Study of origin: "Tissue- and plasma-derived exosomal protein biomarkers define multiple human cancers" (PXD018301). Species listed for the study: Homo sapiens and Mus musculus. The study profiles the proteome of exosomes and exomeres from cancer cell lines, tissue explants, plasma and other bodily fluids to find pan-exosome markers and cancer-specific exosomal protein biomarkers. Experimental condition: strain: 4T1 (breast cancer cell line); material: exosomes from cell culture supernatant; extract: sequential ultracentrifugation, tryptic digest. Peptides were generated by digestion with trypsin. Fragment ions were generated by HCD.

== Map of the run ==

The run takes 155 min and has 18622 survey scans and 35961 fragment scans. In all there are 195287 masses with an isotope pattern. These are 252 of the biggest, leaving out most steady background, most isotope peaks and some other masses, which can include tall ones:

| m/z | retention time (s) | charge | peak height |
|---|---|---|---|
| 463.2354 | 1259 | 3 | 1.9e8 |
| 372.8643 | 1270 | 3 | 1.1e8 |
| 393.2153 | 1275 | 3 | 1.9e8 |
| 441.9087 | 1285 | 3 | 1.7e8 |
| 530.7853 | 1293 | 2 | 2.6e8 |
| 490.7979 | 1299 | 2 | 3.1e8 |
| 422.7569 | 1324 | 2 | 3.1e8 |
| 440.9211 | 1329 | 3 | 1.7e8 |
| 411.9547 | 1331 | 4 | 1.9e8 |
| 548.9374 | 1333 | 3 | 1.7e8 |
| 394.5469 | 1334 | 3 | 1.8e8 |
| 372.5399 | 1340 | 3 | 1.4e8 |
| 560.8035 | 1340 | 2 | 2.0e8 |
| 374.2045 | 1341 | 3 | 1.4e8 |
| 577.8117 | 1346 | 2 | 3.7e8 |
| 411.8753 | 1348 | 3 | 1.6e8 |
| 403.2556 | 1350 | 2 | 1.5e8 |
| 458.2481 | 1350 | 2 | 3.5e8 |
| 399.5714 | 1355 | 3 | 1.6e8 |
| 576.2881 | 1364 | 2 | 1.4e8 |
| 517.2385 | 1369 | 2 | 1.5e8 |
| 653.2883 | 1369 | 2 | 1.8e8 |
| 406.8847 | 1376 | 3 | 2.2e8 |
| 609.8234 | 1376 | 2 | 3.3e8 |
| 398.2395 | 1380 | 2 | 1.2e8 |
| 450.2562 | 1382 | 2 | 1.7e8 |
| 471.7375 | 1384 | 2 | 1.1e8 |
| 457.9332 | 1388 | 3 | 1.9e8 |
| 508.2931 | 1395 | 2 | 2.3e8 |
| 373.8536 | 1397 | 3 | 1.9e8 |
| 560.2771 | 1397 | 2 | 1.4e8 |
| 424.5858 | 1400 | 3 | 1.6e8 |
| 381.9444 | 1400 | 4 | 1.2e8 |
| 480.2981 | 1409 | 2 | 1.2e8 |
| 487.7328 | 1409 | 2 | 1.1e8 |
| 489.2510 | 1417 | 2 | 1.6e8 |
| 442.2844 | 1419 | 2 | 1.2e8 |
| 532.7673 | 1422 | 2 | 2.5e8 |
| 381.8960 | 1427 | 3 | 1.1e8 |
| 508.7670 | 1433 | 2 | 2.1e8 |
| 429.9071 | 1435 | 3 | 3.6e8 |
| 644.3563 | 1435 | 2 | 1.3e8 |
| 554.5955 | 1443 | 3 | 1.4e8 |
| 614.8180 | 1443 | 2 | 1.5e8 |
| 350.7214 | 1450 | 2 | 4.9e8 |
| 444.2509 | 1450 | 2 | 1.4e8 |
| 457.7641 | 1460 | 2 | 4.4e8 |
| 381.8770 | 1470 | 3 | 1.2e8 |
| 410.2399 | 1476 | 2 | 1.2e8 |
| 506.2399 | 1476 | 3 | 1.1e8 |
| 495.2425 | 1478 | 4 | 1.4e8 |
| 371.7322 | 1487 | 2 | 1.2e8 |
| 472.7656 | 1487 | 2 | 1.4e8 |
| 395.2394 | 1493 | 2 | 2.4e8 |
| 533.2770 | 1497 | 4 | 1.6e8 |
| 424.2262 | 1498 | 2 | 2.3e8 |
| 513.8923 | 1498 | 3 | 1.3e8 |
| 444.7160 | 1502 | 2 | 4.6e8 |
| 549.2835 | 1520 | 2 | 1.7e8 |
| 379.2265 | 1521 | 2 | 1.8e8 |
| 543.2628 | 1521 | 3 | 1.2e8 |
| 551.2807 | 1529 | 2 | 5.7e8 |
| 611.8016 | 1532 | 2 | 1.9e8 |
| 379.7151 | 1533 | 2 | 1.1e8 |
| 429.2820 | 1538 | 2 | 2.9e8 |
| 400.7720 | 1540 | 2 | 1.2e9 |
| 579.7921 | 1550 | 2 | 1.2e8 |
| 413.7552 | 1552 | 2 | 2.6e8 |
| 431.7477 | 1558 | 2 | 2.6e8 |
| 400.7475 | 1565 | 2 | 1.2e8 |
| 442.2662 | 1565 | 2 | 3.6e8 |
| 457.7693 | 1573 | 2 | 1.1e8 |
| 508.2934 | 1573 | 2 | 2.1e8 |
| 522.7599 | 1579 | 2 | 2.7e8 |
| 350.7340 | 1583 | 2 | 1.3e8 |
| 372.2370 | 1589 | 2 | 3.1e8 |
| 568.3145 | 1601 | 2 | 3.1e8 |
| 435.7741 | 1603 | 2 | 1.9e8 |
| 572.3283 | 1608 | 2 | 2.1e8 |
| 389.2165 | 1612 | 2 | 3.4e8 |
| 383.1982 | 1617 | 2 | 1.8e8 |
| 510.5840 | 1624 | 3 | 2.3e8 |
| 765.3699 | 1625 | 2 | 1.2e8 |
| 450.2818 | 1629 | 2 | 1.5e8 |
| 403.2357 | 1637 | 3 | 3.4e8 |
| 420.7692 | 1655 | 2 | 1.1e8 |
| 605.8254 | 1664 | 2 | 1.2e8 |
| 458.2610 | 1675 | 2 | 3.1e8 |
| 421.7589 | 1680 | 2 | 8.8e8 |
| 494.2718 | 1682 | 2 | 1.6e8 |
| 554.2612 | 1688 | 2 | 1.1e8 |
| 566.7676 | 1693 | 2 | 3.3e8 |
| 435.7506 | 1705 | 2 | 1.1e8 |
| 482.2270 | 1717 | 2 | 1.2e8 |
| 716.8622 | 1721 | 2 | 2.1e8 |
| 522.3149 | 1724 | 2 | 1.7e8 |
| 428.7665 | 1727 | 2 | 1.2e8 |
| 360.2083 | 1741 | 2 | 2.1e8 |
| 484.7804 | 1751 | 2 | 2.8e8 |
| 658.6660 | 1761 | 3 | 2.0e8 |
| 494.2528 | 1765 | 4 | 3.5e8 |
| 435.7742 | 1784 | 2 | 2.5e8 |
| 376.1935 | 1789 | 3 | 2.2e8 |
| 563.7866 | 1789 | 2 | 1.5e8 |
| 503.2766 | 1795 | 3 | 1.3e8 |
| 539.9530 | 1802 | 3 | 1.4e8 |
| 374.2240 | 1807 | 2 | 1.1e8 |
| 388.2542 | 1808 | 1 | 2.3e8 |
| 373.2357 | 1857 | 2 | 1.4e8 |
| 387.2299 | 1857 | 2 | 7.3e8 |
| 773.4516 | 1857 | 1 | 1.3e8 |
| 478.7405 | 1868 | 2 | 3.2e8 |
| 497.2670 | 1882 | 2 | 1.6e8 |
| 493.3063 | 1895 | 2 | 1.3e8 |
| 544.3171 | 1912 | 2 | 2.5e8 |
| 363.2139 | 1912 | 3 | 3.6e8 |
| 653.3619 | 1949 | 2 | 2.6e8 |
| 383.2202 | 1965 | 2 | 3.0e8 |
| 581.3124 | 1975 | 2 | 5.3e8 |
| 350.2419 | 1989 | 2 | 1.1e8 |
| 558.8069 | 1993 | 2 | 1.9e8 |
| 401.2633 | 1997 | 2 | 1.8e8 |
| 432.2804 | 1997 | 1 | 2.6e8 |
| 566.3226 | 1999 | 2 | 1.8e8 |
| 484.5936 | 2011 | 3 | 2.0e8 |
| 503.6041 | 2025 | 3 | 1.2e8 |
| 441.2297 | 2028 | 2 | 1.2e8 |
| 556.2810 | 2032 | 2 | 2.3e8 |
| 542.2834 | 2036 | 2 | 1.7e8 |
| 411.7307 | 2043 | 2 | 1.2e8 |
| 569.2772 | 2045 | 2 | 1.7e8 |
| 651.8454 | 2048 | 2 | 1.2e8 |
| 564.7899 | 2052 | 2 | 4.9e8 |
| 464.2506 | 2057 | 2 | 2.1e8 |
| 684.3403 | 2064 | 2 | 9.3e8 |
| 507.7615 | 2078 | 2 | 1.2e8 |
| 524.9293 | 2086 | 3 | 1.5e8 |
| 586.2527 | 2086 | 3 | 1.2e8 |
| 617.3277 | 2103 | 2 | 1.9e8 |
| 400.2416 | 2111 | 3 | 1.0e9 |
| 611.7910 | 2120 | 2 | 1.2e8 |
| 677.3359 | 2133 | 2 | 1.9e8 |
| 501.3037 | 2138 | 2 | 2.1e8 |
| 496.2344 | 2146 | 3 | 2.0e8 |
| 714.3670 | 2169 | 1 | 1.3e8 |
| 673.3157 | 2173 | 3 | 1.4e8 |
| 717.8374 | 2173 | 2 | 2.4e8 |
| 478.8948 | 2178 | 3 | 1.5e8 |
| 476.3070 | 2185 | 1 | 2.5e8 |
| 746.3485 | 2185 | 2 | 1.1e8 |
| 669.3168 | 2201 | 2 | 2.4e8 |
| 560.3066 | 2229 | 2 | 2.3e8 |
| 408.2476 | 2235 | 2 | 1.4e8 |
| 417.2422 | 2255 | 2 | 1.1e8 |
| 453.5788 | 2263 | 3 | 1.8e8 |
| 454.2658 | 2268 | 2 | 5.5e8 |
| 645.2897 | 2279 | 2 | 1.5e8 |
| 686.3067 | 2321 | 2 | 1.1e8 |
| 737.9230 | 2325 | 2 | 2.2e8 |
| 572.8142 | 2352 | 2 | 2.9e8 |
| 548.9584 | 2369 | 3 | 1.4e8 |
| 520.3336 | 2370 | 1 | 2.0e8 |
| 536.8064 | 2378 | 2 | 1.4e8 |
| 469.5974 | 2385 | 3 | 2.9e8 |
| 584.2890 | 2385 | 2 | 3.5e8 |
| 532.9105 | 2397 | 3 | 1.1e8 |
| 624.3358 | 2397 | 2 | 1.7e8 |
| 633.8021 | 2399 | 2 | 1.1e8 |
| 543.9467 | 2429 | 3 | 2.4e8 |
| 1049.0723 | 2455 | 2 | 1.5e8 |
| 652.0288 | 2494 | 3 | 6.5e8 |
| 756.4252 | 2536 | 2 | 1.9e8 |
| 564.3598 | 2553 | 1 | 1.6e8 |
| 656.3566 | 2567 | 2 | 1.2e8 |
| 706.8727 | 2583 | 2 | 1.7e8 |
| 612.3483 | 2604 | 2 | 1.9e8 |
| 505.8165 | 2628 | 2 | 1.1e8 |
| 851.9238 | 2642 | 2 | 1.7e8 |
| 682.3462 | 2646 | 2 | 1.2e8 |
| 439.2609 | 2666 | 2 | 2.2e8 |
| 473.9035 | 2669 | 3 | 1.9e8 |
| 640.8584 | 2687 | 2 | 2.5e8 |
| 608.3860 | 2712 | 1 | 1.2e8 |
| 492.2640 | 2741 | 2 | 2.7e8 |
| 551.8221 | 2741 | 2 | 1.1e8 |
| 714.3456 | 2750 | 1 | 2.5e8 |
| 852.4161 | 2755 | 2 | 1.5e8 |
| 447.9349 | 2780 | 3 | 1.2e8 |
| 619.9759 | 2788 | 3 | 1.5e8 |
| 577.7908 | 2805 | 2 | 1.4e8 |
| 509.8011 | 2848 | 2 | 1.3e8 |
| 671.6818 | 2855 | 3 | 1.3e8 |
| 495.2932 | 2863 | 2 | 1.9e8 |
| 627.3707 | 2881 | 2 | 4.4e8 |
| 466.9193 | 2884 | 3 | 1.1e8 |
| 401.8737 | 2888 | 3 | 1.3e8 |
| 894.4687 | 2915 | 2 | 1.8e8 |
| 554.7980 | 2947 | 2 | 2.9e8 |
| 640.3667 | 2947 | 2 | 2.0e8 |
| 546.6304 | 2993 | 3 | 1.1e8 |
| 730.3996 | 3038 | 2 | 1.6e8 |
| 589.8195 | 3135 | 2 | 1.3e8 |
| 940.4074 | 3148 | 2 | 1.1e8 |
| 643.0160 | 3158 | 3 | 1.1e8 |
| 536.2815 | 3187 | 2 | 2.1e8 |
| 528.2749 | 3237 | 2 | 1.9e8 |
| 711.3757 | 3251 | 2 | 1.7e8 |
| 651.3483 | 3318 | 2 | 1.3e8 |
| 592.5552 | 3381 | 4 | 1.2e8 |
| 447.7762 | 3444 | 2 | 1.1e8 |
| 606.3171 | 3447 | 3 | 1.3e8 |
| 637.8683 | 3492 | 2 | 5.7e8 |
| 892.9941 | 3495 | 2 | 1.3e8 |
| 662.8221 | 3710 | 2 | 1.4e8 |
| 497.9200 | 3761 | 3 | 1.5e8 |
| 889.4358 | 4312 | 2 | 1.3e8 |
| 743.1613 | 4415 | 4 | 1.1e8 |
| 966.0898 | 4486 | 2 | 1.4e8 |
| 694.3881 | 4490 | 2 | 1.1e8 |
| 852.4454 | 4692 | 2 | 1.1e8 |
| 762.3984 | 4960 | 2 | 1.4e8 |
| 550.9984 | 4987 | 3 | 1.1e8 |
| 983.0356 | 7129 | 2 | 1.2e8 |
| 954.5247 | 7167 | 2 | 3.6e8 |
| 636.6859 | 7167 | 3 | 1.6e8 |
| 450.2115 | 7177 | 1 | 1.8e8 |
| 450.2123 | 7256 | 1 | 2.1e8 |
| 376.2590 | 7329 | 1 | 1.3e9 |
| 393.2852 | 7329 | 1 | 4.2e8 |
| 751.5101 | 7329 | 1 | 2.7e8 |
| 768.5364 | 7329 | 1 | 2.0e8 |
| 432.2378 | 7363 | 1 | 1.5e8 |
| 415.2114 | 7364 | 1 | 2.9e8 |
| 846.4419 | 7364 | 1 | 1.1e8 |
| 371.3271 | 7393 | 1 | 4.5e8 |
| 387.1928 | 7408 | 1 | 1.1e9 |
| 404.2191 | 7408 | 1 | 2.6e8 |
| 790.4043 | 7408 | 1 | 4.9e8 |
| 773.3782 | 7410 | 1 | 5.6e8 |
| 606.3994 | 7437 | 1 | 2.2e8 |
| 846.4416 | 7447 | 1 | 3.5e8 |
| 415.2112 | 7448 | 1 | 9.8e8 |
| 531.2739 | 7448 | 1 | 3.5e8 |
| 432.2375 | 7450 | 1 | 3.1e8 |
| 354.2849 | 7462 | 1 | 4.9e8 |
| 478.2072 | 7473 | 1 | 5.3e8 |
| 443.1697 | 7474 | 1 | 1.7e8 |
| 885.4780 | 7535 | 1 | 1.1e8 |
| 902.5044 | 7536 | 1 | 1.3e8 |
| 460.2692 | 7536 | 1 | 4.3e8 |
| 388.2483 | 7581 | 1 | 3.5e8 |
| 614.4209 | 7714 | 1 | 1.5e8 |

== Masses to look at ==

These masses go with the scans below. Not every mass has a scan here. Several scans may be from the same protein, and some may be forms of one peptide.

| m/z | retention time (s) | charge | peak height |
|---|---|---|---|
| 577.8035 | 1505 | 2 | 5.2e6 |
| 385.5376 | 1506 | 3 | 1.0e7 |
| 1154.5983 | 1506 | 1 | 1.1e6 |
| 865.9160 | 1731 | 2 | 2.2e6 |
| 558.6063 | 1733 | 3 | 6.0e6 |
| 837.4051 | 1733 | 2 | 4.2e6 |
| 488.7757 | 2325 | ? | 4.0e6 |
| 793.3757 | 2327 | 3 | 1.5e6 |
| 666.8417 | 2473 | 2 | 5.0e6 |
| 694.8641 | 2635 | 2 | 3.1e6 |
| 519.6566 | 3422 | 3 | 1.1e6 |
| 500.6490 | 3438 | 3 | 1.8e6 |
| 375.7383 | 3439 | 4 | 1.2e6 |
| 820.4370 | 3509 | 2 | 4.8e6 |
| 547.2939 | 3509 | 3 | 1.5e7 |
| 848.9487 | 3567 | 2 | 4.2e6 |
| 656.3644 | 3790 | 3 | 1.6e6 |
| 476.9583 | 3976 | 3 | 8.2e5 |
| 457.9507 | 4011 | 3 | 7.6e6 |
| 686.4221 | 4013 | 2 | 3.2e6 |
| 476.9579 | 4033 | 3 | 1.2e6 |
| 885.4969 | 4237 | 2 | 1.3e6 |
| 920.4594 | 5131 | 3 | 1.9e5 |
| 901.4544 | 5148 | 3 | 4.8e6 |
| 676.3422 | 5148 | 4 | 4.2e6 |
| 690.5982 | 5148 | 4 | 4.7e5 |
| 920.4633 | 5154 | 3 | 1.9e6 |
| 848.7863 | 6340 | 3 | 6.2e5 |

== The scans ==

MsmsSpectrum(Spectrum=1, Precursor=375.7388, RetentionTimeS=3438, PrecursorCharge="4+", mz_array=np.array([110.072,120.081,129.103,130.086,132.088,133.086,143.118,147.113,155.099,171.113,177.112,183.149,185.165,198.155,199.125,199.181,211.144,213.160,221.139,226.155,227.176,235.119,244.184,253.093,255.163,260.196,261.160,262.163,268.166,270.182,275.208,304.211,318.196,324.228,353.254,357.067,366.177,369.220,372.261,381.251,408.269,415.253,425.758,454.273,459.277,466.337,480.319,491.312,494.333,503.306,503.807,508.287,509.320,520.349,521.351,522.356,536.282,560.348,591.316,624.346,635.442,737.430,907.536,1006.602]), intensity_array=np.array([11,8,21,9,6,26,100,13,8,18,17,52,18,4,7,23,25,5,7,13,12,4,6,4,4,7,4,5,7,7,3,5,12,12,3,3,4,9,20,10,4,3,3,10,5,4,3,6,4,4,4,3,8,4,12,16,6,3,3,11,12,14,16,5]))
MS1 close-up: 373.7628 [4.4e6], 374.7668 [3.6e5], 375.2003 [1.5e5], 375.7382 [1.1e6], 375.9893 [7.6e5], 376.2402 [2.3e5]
Interpretation: GIPILVGLLDHPKK (0.99)
Fragment assignments: immonium H (110.072), y1-H2O (129.103), y1-NH3 (130.086), a2 (143.118), y1 (147.113), b2 (171.113), int IP-CO (183.149), int LV-CO (185.165), int IL-CO (199.181), int IP (211.144), int LV (213.160), int PK (226.155), int IL (227.176), int HP (235.119), int DH (253.093), y4++ (255.163), b3 (268.166), int LVG (270.182), y2 (275.208), int IPI (324.228), a4 (353.254), int LDH (366.177), y6++ (369.220), y3 (372.261), b4 (381.251), y7++ (425.758), y8++ (454.273), a5 (466.337), int PILVG (480.319), y4-H2O (491.312), b5 (494.333), y9++ (503.807), y4 (509.320), y10++ (560.348), y5 (624.346), y6 (737.430), y8 (907.536), y9 (1006.602)

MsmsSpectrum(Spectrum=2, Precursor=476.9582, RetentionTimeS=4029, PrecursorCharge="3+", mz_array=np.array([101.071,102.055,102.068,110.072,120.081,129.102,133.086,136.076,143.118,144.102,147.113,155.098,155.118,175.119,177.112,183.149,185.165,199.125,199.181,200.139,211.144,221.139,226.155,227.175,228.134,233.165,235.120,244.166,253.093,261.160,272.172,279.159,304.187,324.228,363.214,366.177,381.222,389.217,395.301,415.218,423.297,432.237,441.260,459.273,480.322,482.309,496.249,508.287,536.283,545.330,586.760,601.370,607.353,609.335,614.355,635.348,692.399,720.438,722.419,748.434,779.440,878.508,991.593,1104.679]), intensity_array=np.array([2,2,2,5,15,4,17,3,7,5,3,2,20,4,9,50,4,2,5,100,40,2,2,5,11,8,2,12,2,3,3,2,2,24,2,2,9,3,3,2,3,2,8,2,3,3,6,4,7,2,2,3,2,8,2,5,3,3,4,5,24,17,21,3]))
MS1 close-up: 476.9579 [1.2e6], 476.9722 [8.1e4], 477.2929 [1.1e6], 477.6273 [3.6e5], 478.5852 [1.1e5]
Interpretation: (+57.02)-GIPILVGLLDHPK (0.70)
Fragment assignments: immonium H (110.072), y1-H2O (129.102), y1 (147.113), int IP-CO (183.149), int IL-CO (199.181), a2 (200.139), int IP (211.144), y2-H2O (226.155), int IL (227.175), b2 (228.134), int HP (235.120), y2 (244.166), int DH (253.093), int IPI (324.228), y3-H2O (363.214), int LDH (366.177), y3 (381.222), int PILV (423.297), y4 (496.249), y11++ (601.370), y5 (609.335), y6 (722.419), y7 (779.440), y8 (878.508), y9 (991.593), y10 (1104.679)

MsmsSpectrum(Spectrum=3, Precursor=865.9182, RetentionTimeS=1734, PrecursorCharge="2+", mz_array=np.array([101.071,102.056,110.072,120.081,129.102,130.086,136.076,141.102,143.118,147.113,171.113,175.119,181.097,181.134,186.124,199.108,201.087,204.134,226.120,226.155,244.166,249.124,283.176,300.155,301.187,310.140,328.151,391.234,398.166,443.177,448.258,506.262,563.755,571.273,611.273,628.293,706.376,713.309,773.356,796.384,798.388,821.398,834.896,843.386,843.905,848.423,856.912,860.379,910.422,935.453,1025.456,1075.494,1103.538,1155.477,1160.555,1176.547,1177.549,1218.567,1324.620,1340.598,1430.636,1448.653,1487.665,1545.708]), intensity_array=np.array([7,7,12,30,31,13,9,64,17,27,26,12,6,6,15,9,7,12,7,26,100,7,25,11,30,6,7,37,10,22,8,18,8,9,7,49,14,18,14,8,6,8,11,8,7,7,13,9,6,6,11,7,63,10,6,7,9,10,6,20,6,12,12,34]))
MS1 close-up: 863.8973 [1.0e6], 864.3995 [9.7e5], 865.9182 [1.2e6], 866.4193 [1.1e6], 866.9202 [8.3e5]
Interpretation: K(+57.02)PTEDPANDTVDFPK (0.65); or (+57.02)-KPTEDPANDTVDFPK (0.25)
These differ only in where the modification sits.
Fragment assignments for the leading candidate: immonium E (102.056), immonium F (120.081), y1-H2O (129.102), y1-NH3 (130.086), y1 (147.113), int PT-CO (171.113), int PT-H2O (181.097), int PT (199.108), y2-H2O (226.155), y2 (244.166), b2 (283.176), int PTE-H2O (310.140), int PTE (328.151), y3 (391.234), int DPAN (398.166), int PTED (443.177), y4 (506.262), b10++ (563.755), b5-NH3 (611.273), b5 (628.293), y6 (706.376), y14++ (773.356), b7 (796.384), y7 (821.398), parent-H2O++ (856.912), b8 (910.422), y8 (935.453), b9 (1025.456), y10 (1103.538), y11 (1218.567), b12 (1340.598), y13-H2O (1430.636), y13 (1448.653), b13 (1487.665), y14 (1545.708)

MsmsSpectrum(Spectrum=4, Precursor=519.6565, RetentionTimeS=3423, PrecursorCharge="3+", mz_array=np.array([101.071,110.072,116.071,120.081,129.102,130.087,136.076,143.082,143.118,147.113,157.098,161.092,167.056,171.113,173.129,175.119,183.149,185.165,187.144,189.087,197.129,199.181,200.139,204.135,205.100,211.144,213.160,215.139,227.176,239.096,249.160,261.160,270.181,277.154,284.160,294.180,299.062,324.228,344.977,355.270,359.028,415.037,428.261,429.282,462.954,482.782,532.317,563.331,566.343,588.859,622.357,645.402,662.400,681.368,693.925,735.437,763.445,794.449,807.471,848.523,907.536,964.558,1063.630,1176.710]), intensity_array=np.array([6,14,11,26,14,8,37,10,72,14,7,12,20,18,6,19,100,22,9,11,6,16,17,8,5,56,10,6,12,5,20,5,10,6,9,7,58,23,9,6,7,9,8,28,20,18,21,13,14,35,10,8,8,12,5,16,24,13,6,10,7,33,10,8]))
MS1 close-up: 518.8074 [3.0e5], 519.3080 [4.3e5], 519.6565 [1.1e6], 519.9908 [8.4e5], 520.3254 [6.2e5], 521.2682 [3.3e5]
Relative to scan 1, this peptide measures about 57.02 Da heavier. Recurring here: scan 1's b2 and y1. Shifted by that mass: that scan's y3 to 429.282, y4 to 566.343, y5 to 681.368, y6 to 794.449, y8 to 964.558.
Interpretation: GIPILVGLLDHPK(+57.02)K (0.70)
Fragment assignments: immonium H (110.072), y1-H2O (129.102), y1-NH3 (130.087), a2 (143.118), y1 (147.113), b2 (171.113), int LVG (270.181), int IPI (324.228), y3 (429.282), y12+++ (462.954), y8++ (482.782), y9++ (532.317), y4 (566.343), y10++ (588.859), y11++ (645.402), y5 (681.368), y12++ (693.925), y6 (794.449), y7 (907.536), y8 (964.558), y9 (1063.630), y10 (1176.710)

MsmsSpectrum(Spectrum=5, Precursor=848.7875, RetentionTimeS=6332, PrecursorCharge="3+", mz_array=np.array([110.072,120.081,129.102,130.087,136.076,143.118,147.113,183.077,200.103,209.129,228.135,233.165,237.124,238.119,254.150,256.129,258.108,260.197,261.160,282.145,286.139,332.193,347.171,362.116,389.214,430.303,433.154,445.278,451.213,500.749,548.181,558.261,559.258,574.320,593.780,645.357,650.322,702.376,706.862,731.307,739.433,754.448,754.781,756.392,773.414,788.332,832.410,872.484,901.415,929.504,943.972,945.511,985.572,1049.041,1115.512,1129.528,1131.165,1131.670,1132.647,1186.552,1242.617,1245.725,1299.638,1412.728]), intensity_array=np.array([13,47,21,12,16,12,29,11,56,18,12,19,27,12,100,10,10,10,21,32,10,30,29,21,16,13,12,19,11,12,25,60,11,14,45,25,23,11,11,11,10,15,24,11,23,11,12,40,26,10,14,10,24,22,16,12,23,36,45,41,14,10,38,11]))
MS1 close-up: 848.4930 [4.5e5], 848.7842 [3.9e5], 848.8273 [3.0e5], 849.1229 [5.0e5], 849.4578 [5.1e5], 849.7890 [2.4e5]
Interpretation: LREC(+57.02)D(+57.02)GLVDALIFIVQAEIGQK (0.40); or (+57.02)-LREC(+57.02)DGLVDALIFIVQAEIGQK (0.15); or LRE(+57.02)C(+57.02)DGLVDALIFIVQAEIGQK (0.15)
These differ only in where the modification sits.
Fragment assignments for the leading candidate: immonium F (120.081), y1-H2O (129.102), y1-NH3 (130.087), y1 (147.113), int QA (200.103), int VQ (228.135), int IF-CO (233.165), int IF (261.160), int VDA (286.139), y3 (332.193), y4 (445.278), b7++ (451.213), b8++ (500.749), b9++ (558.261), y5 (574.320), b10++ (593.780), y6 (645.357), b11++ (650.322), b12++ (706.862), b5 (731.307), y7-NH3 (756.392), y7 (773.414), b6 (788.332), y8 (872.484), b7 (901.415), y9 (985.572), b9 (1115.512), y10 (1132.647), b10 (1186.552), y11 (1245.725), b11 (1299.638), b12 (1412.728)

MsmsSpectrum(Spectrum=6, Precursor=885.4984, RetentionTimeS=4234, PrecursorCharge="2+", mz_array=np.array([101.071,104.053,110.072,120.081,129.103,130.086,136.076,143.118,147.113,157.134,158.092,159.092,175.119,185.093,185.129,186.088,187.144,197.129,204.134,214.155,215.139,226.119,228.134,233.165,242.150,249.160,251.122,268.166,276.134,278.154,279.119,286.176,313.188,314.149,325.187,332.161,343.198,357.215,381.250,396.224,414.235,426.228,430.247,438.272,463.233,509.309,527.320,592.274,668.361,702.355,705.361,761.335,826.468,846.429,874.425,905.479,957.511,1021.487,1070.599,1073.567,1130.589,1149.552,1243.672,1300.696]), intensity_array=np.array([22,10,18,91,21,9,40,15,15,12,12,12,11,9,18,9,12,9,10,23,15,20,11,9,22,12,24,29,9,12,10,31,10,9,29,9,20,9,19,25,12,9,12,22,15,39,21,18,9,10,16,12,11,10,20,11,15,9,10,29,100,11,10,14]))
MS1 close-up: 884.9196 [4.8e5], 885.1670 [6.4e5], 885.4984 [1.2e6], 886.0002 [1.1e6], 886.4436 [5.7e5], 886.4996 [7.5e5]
Interpretation: AITIAGIPQSIIE(+57.02)C(+57.02)VK (0.30)
Fragment assignments: immonium Q (101.071), y1-H2O (129.103), y1-NH3 (130.086), y1 (147.113), a2 (157.134), b2 (185.129), int IAG (242.150), b3-H2O (268.166), b3 (286.176), int TIAG (343.198), b4-H2O (381.250), int GIPQ (396.224), b6-H2O (509.309), b6 (527.320), y4 (592.274), y5 (705.361), y7 (905.479), y9 (1130.589), y10 (1243.672), y11 (1300.696)

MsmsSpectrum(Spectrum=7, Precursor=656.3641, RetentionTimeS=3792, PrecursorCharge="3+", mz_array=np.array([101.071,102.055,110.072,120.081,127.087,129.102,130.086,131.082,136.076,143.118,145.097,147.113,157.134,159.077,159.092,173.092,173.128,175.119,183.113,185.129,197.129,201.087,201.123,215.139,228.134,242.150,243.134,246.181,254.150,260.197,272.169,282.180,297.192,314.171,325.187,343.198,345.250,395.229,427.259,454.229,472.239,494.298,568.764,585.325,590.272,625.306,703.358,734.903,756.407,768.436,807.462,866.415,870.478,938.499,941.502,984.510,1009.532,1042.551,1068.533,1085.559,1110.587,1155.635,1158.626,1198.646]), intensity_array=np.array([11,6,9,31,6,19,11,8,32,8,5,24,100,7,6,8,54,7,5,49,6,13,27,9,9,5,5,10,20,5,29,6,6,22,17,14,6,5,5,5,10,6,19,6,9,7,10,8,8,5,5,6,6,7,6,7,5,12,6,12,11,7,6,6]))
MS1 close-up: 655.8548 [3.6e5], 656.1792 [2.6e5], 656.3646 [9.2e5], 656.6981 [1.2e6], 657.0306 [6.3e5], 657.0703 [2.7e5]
Interpretation: ALSAIAELLTSEHER(+0.98)VVK (0.90)
Fragment assignments: immonium E (102.055), immonium H (110.072), y1-H2O (129.102), y1-NH3 (130.086), int SA-CO (131.082), y1 (147.113), a2 (157.134), int SA (159.077), int AE-CO (173.092), y3++ (173.128), int LS-H2O (183.113), b2 (185.129), int LT-H2O (197.129), int AE (201.087), int LS (201.123), int LT (215.139), int EL (243.134), y2 (246.181), b3-H2O (254.150), int IAE (314.171), b4-H2O (325.187), b4 (343.198), y3 (345.250), y13++ (756.407), y6 (768.436), y8 (984.510), y9-NH3 (1068.533), y9 (1085.559), y10 (1198.646)

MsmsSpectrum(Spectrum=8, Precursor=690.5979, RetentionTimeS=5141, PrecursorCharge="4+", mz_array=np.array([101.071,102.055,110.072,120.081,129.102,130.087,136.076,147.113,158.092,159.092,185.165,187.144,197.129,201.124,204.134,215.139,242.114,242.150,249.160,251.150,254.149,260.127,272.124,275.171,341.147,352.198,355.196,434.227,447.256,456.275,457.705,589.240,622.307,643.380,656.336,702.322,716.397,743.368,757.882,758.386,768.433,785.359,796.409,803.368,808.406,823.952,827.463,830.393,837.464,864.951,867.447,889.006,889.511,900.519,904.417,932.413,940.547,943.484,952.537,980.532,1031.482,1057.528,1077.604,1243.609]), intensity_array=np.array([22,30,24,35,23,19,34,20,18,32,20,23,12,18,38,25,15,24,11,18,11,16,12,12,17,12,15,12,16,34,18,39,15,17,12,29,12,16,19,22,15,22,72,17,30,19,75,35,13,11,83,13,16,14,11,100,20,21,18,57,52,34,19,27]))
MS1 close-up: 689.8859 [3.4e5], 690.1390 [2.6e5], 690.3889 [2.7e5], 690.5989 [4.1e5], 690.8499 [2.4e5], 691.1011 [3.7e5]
Interpretation: ARDMDLTEVITGTLWNLSSH(+57.02)DSIK (0.55); or ARDMDLTEVITGTLWNLSSHD(+57.02)SIK (0.20)
These differ only in where the modification sits.
Fragment assignments for the leading candidate: immonium E (102.055), immonium H (110.072), y1-H2O (129.102), y1-NH3 (130.087), y1 (147.113), immonium W (159.092), b8-H2O++ (457.705), b5 (589.240), y10++ (622.307), y5 (656.336), b6 (702.322), y6 (743.368), y13++ (757.882), y13++ isotope (758.386), b7-H2O (785.359), b7 (803.368), y14++ (808.406), y7 (830.393), y15++ (864.951), a8 (904.417), b8 (932.413), y8 (943.484), b9 (1031.482), y9 (1057.528), y10 (1243.609)

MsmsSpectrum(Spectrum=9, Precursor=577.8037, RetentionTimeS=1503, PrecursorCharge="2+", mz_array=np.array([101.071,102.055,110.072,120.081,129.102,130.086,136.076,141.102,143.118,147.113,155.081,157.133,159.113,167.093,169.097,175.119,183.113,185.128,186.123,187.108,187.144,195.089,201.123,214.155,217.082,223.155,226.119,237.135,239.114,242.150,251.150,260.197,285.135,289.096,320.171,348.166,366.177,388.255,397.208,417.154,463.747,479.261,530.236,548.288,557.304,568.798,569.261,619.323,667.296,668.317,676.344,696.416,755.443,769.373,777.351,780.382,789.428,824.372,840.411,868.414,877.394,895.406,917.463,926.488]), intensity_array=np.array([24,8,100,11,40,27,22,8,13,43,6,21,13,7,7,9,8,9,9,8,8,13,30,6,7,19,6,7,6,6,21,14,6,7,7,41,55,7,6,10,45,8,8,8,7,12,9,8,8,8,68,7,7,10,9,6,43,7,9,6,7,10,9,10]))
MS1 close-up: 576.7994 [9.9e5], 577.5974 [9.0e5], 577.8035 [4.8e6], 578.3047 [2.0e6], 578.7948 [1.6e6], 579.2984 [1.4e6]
Interpretation: EVHLGAC(+57.02)GALK (0.99)
Fragment assignments: a1 (102.055), immonium H (110.072), y1-H2O (129.102), y1-NH3 (130.086), y1 (147.113), int AL-CO (157.133), int AL (185.128), a2 (201.123), int HL-CO (223.155), int VH (237.135), int LGA (242.150), int HL (251.150), y2 (260.197), int GAC(+57.02) (289.096), b3-H2O (348.166), b3 (366.177), y4 (388.255), y9++ (463.747), b4 (479.261), y5 (548.288), parent-H2O++ (568.798), y6 (619.323), y7 (676.344), y8 (789.428), b8 (824.372), b9-H2O (877.394), b9 (895.406), y9 (926.488)

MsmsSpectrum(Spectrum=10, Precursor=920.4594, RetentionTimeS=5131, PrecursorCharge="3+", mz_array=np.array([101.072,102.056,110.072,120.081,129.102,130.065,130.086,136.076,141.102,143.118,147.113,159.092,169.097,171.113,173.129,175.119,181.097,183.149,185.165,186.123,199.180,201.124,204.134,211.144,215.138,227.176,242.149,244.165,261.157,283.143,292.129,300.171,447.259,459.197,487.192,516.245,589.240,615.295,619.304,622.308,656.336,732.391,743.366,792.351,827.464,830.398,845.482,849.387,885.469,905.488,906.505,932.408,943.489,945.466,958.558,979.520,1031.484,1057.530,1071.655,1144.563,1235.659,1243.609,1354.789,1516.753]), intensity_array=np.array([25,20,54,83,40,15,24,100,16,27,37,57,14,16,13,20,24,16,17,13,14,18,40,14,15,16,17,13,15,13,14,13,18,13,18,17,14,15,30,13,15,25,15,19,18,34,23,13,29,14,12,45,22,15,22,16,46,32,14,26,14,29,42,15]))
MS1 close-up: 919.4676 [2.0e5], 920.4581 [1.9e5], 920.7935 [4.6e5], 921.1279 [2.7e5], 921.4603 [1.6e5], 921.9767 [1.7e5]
Interpretation: ARDMDLTEVITGTLWNLSSH(+57.02)DSIK (0.30); or ARDMDLTEVITGTLWNLSSHD(+57.02)SIK (0.10)
These differ only in where the modification sits.
Fragment assignments for the leading candidate: immonium E (102.056), immonium H (110.072), y1-H2O (129.102), y1-NH3 (130.086), y1 (147.113), immonium W (159.092), b9++ (516.245), b5 (589.240), y10++ (622.308), y5 (656.336), y6 (743.366), y7 (830.398), y16-H2O++ (905.488), b8 (932.408), y8 (943.489), b9 (1031.484), y9 (1057.530), b10 (1144.563), y10 (1243.609), b14 (1516.753)

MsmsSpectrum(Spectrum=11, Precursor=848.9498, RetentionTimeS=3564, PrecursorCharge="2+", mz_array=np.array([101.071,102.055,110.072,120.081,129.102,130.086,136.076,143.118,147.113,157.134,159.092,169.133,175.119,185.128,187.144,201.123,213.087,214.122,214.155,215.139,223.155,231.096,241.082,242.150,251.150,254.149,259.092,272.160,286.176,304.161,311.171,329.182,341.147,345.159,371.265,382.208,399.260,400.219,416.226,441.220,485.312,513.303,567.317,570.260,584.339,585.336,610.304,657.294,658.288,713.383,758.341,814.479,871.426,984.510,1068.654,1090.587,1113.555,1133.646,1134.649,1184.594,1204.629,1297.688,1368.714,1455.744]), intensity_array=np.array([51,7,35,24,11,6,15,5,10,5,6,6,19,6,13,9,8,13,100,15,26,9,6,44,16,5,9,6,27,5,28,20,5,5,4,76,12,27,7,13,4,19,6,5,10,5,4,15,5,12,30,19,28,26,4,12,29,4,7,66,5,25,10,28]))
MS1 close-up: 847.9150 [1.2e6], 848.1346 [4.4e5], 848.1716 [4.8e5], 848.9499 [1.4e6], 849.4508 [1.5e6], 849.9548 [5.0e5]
Interpretation: (+57.02)-ALSAIAELLTSEHER (0.70)
Fragment assignments: a1 (101.071), immonium E (102.055), immonium H (110.072), int AI-CO (157.134), y1 (175.119), int AI (185.128), int LT-CO (187.144), int LS (201.123), a2 (214.155), int LT (215.139), b2 (242.150), int LSA-H2O (254.149), int LSA (272.160), y2 (304.161), b3-H2O (311.171), b3 (329.182), b4-H2O (382.208), b4 (400.219), y3 (441.220), b5 (513.303), y4 (570.260), b6 (584.339), y5 (657.294), b7 (713.383), y6 (758.341), y7 (871.426), y8 (984.510), y9 (1113.555), y10 (1184.594), y12 (1368.714), y13 (1455.744)

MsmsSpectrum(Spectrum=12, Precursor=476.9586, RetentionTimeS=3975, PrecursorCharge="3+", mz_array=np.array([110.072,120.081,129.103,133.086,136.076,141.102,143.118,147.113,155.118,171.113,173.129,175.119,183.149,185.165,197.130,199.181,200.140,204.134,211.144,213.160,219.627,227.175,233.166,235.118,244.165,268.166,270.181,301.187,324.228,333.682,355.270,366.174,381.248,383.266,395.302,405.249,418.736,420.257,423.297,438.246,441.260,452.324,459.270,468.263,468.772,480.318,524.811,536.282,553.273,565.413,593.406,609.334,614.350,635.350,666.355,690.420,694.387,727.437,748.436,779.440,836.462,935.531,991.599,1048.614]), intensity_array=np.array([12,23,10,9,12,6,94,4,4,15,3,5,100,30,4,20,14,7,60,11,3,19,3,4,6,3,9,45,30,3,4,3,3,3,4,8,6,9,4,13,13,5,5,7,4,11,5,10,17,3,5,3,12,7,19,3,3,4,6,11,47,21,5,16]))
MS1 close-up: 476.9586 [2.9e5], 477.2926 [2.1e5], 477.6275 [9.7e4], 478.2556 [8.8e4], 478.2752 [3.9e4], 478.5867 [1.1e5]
Compared with scan 1, this peptide measures about 71.07 Da lighter. The peaks in common include that scan's b2, b3, b4 and y1. Shifted by that mass, divided by the ion's charge: that scan's y4 to 438.246 (y3 here), y4++ to 219.627 (y3++ here), y5 to 553.273 (y4 here), y6 to 666.355 (y5 here), y6++ to 333.682 (y5++ here).
Interpretation: GIPILVGLLDH(+57.02)PK (0.65); or GIPILVGLLDHPK(+57.02) (0.05)
These differ only in where the modification sits.
Fragment assignments for the leading candidate: immonium H (110.072), y1-H2O (129.103), a2 (143.118), y1 (147.113), b2 (171.113), y3++ (219.627), y2 (244.165), b3 (268.166), int LVG (270.181), int IPI (324.228), y5++ (333.682), b4 (381.248), int ILVG (383.266), y7++ (418.736), y11+++ (420.257), int PILV (423.297), y3 (438.246), int PILVG (480.318), y9++ (524.811), int LLDH(+57.02) (536.282), y4 (553.273), b6 (593.406), y5 (666.355), y6 (779.440), y7 (836.462), y8 (935.531), y9 (1048.614)

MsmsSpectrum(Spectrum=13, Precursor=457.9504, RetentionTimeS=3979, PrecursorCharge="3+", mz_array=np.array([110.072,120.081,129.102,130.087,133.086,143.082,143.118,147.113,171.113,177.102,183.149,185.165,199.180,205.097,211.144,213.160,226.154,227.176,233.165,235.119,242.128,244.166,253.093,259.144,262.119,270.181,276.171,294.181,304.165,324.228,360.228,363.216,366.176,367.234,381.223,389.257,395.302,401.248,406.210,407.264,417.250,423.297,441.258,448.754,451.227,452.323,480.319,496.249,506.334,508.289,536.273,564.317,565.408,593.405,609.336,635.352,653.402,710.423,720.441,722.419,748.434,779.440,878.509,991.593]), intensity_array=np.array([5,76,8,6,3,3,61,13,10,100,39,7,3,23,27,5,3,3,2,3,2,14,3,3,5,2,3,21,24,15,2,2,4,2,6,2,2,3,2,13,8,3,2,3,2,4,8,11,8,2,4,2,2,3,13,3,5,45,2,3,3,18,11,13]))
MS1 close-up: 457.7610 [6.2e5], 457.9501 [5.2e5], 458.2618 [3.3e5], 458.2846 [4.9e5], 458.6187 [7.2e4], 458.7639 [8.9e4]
Against scan 1, this peptide measures about 128.10 Da lighter. Shared peaks include scan 1's b2 and y1. Moved by the same mass: scan 1's y3 to 244.166 (y2 here), y4 to 381.223 (y3 here), y5 to 496.249 (y4 here), y6 to 609.336 (y5 here), y8 to 779.440 (y7 here).
Interpretation: GIPILVGLLDHPK (0.99)
Fragment assignments: immonium H (110.072), y1-H2O (129.102), y1-NH3 (130.087), a2 (143.118), y1 (147.113), b2 (171.113), y2-H2O (226.154), y2 (244.166), int LVG (270.181), int IPI (324.228), y3-H2O (363.216), int LDH (366.176), y3 (381.223), y11+++ (401.248), int PILV (423.297), int PILVG (480.319), y4 (496.249), a6 (565.408), b6 (593.405), y5 (609.336), y6 (722.419), y7 (779.440), y8 (878.509), y9 (991.593)

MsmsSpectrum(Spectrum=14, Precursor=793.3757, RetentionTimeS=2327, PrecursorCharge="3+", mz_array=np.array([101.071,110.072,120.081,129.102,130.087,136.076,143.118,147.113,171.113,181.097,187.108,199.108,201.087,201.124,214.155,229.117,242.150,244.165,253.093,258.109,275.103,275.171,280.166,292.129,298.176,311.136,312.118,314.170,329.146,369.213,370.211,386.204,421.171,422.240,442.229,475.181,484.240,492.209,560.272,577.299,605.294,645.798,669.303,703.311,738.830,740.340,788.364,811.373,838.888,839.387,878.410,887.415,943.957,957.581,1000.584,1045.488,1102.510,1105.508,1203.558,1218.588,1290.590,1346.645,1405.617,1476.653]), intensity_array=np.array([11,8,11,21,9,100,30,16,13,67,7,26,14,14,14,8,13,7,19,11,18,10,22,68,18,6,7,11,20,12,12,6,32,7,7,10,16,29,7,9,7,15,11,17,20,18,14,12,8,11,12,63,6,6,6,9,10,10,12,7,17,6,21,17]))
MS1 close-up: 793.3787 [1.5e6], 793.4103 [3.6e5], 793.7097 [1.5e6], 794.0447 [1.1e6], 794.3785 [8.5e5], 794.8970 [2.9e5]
Interpretation: YQEALPTVAN(+0.98)STGPHAASC(+57.02)FGAK (0.99)
Fragment assignments: immonium Q (101.071), immonium H (110.072), immonium F (120.081), y1-H2O (129.102), y1-NH3 (130.087), immonium Y (136.076), int VA-CO (143.118), y1 (147.113), int VA (171.113), int PT-H2O (181.097), int PT (199.108), int EA (201.087), y2-NH3 (201.124), int QE (258.109), b2-NH3 (275.103), y3 (275.171), int PTV-H2O (280.166), b2 (292.129), int PTV (298.176), int QEA-H2O (311.136), int EAL (314.170), int QEA (329.146), int PTVA (369.213), b3 (421.171), y4 (422.240), int QEAL (442.229), b4-NH3 (475.181), int PTVAN(+0.98) (484.240), b4 (492.209), a5 (577.299), b5 (605.294), y13++ (645.798), y6 (669.303), y14++ (703.311), y15++ (738.830), y7 (740.340), y16++ (788.364), y8 (811.373), y17++ (838.888), y17++ isotope (839.387), y18-H2O++ (878.410), y18++ (887.415), y19++ (943.957), y10 (1045.488), y11 (1102.510), y12 (1203.558), y13 (1290.590), y14 (1405.617), y15 (1476.653)

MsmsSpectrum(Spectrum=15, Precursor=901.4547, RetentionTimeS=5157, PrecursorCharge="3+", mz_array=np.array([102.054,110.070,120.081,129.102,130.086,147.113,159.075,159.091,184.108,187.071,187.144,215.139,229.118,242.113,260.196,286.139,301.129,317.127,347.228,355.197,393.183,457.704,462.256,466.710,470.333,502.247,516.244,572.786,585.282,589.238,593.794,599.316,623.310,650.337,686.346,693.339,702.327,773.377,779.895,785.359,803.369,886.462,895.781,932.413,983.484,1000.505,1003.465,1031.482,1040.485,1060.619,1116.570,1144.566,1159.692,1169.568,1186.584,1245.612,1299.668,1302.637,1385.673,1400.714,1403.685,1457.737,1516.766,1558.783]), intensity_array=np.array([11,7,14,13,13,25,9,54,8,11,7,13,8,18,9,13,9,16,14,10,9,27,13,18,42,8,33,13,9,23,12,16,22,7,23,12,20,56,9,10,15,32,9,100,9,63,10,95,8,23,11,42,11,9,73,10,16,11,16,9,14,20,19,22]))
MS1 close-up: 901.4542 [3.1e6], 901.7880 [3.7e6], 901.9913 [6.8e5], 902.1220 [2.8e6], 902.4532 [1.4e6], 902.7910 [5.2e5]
Interpretation: ARDMDLTEVITGTLWNLSSHDSIK (0.99)
Fragment assignments: immonium E (102.054), immonium H (110.070), y1-H2O (129.102), y1-NH3 (130.086), y1 (147.113), int TG (159.075), immonium W (159.091), int LT-CO (187.144), int LT (215.139), int DL (229.118), y2 (260.196), int WN (301.129), y3 (347.228), b7-H2O++ (393.183), b8-H2O++ (457.704), y4 (462.256), b8++ (466.710), b9++ (516.244), b10++ (572.786), y10-NH3++ (585.282), b5 (589.238), y10++ (593.794), y5 (599.316), b11++ (623.310), y11++ (650.337), y6 (686.346), b13-H2O++ (693.339), b6 (702.327), y7 (773.377), y14++ (779.895), b7-H2O (785.359), b7 (803.369), y8 (886.462), parent-NH3+++ (895.781), b8 (932.413), y9-NH3 (983.484), y9 (1000.505), b9 (1031.482), a10 (1116.570), b10 (1144.566), y10-NH3 (1169.568), y10 (1186.584), b11 (1245.612), y11 (1299.668), b12 (1302.637), b13-H2O (1385.673), y12 (1400.714), b13 (1403.685), y13 (1457.737), b14 (1516.766), y14 (1558.783)
Likely also present: DAVETQVGFSWLPLLK [z=2] - b2 (187.071), b3 (286.139), y4 (470.333), y9 (1060.619), y10 (1159.692)

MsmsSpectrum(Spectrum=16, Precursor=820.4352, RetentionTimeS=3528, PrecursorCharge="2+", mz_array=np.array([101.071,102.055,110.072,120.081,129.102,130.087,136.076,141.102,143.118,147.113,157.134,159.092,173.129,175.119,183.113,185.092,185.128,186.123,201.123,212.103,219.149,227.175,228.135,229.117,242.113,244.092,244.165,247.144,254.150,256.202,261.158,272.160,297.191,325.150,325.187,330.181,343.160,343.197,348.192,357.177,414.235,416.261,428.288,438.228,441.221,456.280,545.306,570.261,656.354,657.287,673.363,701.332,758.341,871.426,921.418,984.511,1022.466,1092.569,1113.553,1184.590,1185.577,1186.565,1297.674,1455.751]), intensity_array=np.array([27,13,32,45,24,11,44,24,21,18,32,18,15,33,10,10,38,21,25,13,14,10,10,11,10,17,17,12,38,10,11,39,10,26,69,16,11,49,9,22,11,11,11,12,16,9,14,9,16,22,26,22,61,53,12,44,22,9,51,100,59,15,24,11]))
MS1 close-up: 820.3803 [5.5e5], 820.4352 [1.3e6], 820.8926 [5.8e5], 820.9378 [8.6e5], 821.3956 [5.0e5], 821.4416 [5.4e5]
Against scan 7, this peptide measures about 327.21 Da lighter. Shared peaks include scan 7's b2 and b4. Shifted by that mass: that scan's y6 to 441.221 (y3 here), y9 to 758.341 (y6 here), y10 to 871.426 (y7 here).
Interpretation: ALSAIAELLTSEHER (0.99)
Fragment assignments: immonium E (102.055), immonium H (110.072), a2 (157.134), int LS-CO (173.129), y1 (175.119), int LS-H2O (183.113), b2 (185.128), int LS (201.123), int LL (227.175), a3 (244.165), b3-H2O (254.150), b3 (272.160), b4-H2O (325.187), b4 (343.197), a5 (428.288), y3 (441.221), b5 (456.280), y4 (570.261), b7 (656.354), y6 (758.341), y7 (871.426), y8 (984.511), y9 (1113.553), y10 (1184.590), y11 (1297.674), y13 (1455.751)

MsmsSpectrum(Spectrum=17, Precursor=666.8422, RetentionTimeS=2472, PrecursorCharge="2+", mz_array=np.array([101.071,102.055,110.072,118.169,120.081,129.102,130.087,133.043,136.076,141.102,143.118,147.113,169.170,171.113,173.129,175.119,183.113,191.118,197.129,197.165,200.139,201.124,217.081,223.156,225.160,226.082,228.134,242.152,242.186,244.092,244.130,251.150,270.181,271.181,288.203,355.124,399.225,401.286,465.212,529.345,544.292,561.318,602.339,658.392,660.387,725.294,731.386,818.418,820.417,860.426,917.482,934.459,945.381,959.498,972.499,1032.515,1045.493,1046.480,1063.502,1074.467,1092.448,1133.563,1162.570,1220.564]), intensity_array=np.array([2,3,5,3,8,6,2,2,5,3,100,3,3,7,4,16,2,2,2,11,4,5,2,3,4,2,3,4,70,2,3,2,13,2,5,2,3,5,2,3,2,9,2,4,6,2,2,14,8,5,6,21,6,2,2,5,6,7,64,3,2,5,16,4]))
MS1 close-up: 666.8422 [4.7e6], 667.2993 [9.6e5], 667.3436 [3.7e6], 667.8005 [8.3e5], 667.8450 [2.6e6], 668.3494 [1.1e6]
Interpretation: (+57.02)-LVENC(+57.02)VC(+57.02)LLR (0.85)
Fragment assignments: immonium E (102.055), immonium C(cam) (133.043), a1 (143.118), b1 (171.113), y1 (175.119), int EN-H2O (226.082), a2 (242.186), int EN (244.092), b2 (270.181), y2 (288.203), b3 (399.225), y3 (401.286), y4-NH3 (544.292), y4 (561.318), y5 (660.387), y6 (820.417), y7 (934.459), y8-NH3 (1046.480), y8 (1063.502), y9 (1162.570)

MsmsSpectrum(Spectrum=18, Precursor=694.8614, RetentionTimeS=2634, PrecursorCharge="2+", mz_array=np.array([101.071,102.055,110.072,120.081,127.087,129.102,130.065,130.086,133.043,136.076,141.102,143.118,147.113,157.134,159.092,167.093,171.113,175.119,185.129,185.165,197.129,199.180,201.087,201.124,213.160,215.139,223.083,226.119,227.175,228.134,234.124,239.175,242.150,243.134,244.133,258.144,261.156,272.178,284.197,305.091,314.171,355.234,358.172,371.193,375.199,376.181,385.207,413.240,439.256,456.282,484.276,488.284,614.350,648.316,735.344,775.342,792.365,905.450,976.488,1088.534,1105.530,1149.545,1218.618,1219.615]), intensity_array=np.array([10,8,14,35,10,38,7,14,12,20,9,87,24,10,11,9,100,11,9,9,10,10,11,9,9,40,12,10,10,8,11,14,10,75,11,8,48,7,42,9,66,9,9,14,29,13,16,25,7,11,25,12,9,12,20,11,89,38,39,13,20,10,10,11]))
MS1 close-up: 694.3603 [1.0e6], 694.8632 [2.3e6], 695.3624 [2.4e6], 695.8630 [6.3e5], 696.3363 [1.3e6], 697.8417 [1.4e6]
Interpretation: AVLEALGSC(+57.02)LNNK (0.99)
Fragment assignments: immonium E (102.055), y1-H2O (129.102), y1-NH3 (130.086), immonium C(cam) (133.043), a2 (143.118), y1 (147.113), int AL-CO (157.134), b2 (171.113), int AL (185.129), int VL-CO (185.165), int EA (201.087), int VL (213.160), int LE-CO (215.139), int LN (228.134), int ALG (242.150), int LE (243.134), int LGS (258.144), y2 (261.156), b3 (284.197), int GSC(+57.02) (305.091), int LEA (314.171), y3-NH3 (358.172), int EALG (371.193), y3 (375.199), b4 (413.240), a5 (456.282), b5 (484.276), y4 (488.284), y5 (648.316), y6 (735.344), y7-NH3 (775.342), y7 (792.365), y8 (905.450), y9 (976.488), y10 (1105.530), y11 (1218.618), y11 isotope (1219.615)

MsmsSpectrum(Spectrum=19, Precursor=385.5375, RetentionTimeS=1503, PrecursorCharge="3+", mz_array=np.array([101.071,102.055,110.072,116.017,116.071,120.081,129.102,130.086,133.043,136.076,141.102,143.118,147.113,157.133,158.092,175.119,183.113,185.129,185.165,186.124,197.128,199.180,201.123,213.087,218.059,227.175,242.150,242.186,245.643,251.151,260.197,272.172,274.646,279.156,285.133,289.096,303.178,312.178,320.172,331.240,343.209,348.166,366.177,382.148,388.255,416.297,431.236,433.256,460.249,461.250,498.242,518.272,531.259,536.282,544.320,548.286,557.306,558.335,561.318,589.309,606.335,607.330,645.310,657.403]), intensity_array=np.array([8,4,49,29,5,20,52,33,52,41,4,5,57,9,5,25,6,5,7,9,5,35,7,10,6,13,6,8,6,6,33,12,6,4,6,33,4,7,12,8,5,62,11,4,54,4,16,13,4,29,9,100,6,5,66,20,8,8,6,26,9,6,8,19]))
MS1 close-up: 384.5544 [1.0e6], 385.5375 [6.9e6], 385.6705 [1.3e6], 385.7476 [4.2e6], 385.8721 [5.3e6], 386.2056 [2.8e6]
The same neutral mass as scan 9, in a different charge state and at about the same time. Shared peaks include that scan's b3, y1, y2, y4 and y5.
Interpretation: EVHLGAC(+57.02)GALK (0.99)
Fragment assignments: a1 (102.055), immonium H (110.072), y1-H2O (129.102), y1-NH3 (130.086), immonium C(cam) (133.043), y1 (147.113), int AL-CO (157.133), int AL (185.129), a2 (201.123), int C(+57.02)G (218.059), int LGA (242.150), y2-H2O (242.186), int HL (251.151), y2 (260.197), y5++ (274.646), int GAC(+57.02) (289.096), b3-H2O (348.166), b3 (366.177), y4 (388.255), b4-H2O (461.250), b5-H2O (518.272), y5-NH3 (531.259), b5 (536.282), y5 (548.286), b6-H2O (589.309)

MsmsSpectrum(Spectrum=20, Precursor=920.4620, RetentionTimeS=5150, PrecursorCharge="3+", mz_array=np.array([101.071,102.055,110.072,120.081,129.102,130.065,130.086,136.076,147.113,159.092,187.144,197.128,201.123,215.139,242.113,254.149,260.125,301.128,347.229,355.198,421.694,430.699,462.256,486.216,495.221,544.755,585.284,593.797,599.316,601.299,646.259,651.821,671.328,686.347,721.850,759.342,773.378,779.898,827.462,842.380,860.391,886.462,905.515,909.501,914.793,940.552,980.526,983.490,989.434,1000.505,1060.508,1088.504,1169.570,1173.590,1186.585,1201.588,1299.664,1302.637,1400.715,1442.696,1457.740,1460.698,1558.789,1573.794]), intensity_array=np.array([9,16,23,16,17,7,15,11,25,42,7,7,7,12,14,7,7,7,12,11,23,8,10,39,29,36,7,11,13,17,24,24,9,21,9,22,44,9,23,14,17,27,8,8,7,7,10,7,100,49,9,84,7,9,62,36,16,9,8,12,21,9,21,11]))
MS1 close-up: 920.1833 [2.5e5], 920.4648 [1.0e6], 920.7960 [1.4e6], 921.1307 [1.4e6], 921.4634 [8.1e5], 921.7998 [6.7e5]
Interpretation: ARDM(+57.02)DLTEVITGTLWNLSSHDSIK (0.20); or ARDMD(+57.02)LTEVITGTLWNLSSHDSIK (0.15); or ARD(+57.02)MDLTEVITGTLWNLSSHDSIK (0.15); or (+57.02)-ARDMDLTEVITGTLWNLSSHDSIK (0.15)
These differ only in where the modification sits.
Fragment assignments for the leading candidate: immonium E (102.055), immonium H (110.072), y1-H2O (129.102), y1-NH3 (130.086), y1 (147.113), immonium W (159.092), int LT-CO (187.144), int LT-H2O (197.128), int LS (201.123), int LT (215.139), int TGT-H2O (242.113), int TGT (260.125), int WN (301.128), y3 (347.229), b7-H2O++ (421.694), b7++ (430.699), y4 (462.256), b8-H2O++ (486.216), b8++ (495.221), b9++ (544.755), y10-NH3++ (585.284), y10++ (593.797), y5 (599.316), b10++ (601.299), b5 (646.259), b11++ (651.821), b12-H2O++ (671.328), y6 (686.347), b13-H2O++ (721.850), b6 (759.342), y7 (773.378), y14++ (779.898), b7-H2O (842.380), b7 (860.391), y8 (886.462), parent-NH3+++ (914.793), b8 (989.434), y9 (1000.505), a9 (1060.508), b9 (1088.504), a10 (1173.590), y10 (1186.585), b10 (1201.588), y11 (1299.664), b11 (1302.637), y12 (1400.715), b13-H2O (1442.696), y13 (1457.740), b13 (1460.698), y14 (1558.789), b14 (1573.794)

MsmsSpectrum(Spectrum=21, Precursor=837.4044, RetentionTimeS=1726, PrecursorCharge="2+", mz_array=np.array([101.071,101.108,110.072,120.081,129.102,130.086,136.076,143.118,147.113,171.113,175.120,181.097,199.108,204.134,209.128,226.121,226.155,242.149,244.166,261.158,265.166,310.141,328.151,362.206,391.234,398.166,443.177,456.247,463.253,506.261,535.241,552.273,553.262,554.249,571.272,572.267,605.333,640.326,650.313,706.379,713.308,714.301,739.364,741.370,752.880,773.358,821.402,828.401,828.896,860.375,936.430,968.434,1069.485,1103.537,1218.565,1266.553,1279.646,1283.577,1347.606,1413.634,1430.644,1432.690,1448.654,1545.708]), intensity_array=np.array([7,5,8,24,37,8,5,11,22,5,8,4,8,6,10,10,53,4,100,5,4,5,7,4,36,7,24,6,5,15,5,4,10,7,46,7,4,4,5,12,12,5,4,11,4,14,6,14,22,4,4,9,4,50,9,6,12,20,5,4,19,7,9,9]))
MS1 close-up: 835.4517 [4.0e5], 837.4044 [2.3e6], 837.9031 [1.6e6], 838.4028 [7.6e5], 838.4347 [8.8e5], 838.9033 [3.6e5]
Interpretation: KPTEDPANDTVDFPK (0.99)
Fragment assignments: a1 (101.108), immonium F (120.081), y1-H2O (129.102), y1-NH3 (130.086), y1 (147.113), int PT-CO (171.113), int PT-H2O (181.097), int PT (199.108), b2-NH3 (209.128), b2 (226.155), y2 (244.166), int PTE-H2O (310.141), int PTE (328.151), y3 (391.234), int DPAN (398.166), int PTED (443.177), b4 (456.247), y4 (506.261), b10++ (535.241), y10++ (552.273), b5-H2O (553.262), b5-NH3 (554.249), b5 (571.272), y5 (605.333), b6-H2O (650.313), y6 (706.379), b7 (739.364), y14++ (773.358), y7 (821.402), parent-H2O++ (828.401), parent-NH3++ (828.896), b9 (968.434), b10 (1069.485), y10 (1103.537), y11 (1218.565), b12-NH3 (1266.553), b12 (1283.577), y12 (1347.606), b13 (1430.644), y13 (1448.654), y14 (1545.708)

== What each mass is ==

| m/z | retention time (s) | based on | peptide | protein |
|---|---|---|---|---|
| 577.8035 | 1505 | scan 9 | EVHLGAC(+57.02)GALK | Ctnnd1 |
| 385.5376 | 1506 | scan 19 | EVHLGAC(+57.02)GALK | Ctnnd1 |
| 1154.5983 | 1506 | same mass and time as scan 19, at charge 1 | EVHLGAC(+57.02)GALK | Ctnnd1 |
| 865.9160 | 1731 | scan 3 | K(+57.02)PTEDPANDTVDFPK (site uncertain) | Ctnnd1 |
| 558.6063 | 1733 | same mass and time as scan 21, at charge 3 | KPTEDPANDTVDFPK | Ctnnd1 |
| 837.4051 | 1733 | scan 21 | KPTEDPANDTVDFPK | Ctnnd1 |
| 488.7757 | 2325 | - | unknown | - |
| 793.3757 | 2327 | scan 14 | YQEALPTVAN(+0.98)STGPHAASC(+57.02)FGAK | Ctnnd1 |
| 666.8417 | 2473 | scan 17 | (+57.02)-LVENC(+57.02)VC(+57.02)LLR | Ctnnd1 |
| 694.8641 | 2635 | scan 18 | AVLEALGSC(+57.02)LNNK | Shmt1 |
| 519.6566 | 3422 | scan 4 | GIPILVGLLDHPK(+57.02)K (uncertain) | Ctnnd1, if the peptide is right |
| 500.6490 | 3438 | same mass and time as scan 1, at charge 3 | GIPILVGLLDHPKK | Ctnnd1 |
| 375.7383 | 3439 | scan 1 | GIPILVGLLDHPKK | Ctnnd1 |
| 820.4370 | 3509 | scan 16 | ALSAIAELLTSEHER | Ctnnd1 |
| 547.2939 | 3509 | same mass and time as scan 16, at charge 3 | ALSAIAELLTSEHER | Ctnnd1 |
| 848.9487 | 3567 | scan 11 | (+57.02)-ALSAIAELLTSEHER (uncertain) | Ctnnd1, if the peptide is right |
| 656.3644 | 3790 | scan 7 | ALSAIAELLTSEHER(+0.98)VVK | Ctnnd1 |
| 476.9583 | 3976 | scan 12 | GIPILVGLLDH(+57.02)PK (uncertain) | Ctnnd1, if the peptide is right |
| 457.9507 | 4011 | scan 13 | GIPILVGLLDHPK | Ctnnd1 |
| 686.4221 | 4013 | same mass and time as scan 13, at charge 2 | GIPILVGLLDHPK | Ctnnd1 |
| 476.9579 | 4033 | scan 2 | (+57.02)-GIPILVGLLDHPK (uncertain) | Ctnnd1, if the peptide is right |
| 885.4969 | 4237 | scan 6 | AITIAGIPQSIIE(+57.02)C(+57.02)VK (only a guess) | Pcbp2, if the peptide is right |
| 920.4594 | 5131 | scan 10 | ARDMDLTEVITGTLWNLSSH(+57.02)DSIK (only a guess) | Ctnnd1, if the peptide is right |
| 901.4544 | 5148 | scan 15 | ARDMDLTEVITGTLWNLSSHDSIK | Ctnnd1 |
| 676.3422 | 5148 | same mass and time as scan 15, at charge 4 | ARDMDLTEVITGTLWNLSSHDSIK | Ctnnd1 |
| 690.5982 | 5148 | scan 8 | ARDMDLTEVITGTLWNLSSH(+57.02)DSIK (uncertain) | Ctnnd1, if the peptide is right |
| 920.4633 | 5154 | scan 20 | ARDM(+57.02)DLTEVITGTLWNLSSHDSIK (only a guess) | Ctnnd1, if the peptide is right |
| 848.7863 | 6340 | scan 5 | LREC(+57.02)D(+57.02)GLVDALIFIVQAEIGQK (only a guess) | Ctnnd1, if the peptide is right |

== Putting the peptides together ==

- Scans 1, 3, 7, 9, 13, 14, 15, 16, 17, 19 and 21: 9 peptides of Catenin delta-1 (Ctnnd1, P30999). These scans cover residues 409-433, 463-486, 575-584, 600-622, 634-648 and 711-728 of its 938 residues. Scans 2, 4, 5, 8, 10, 11, 12 and 20 may belong here too.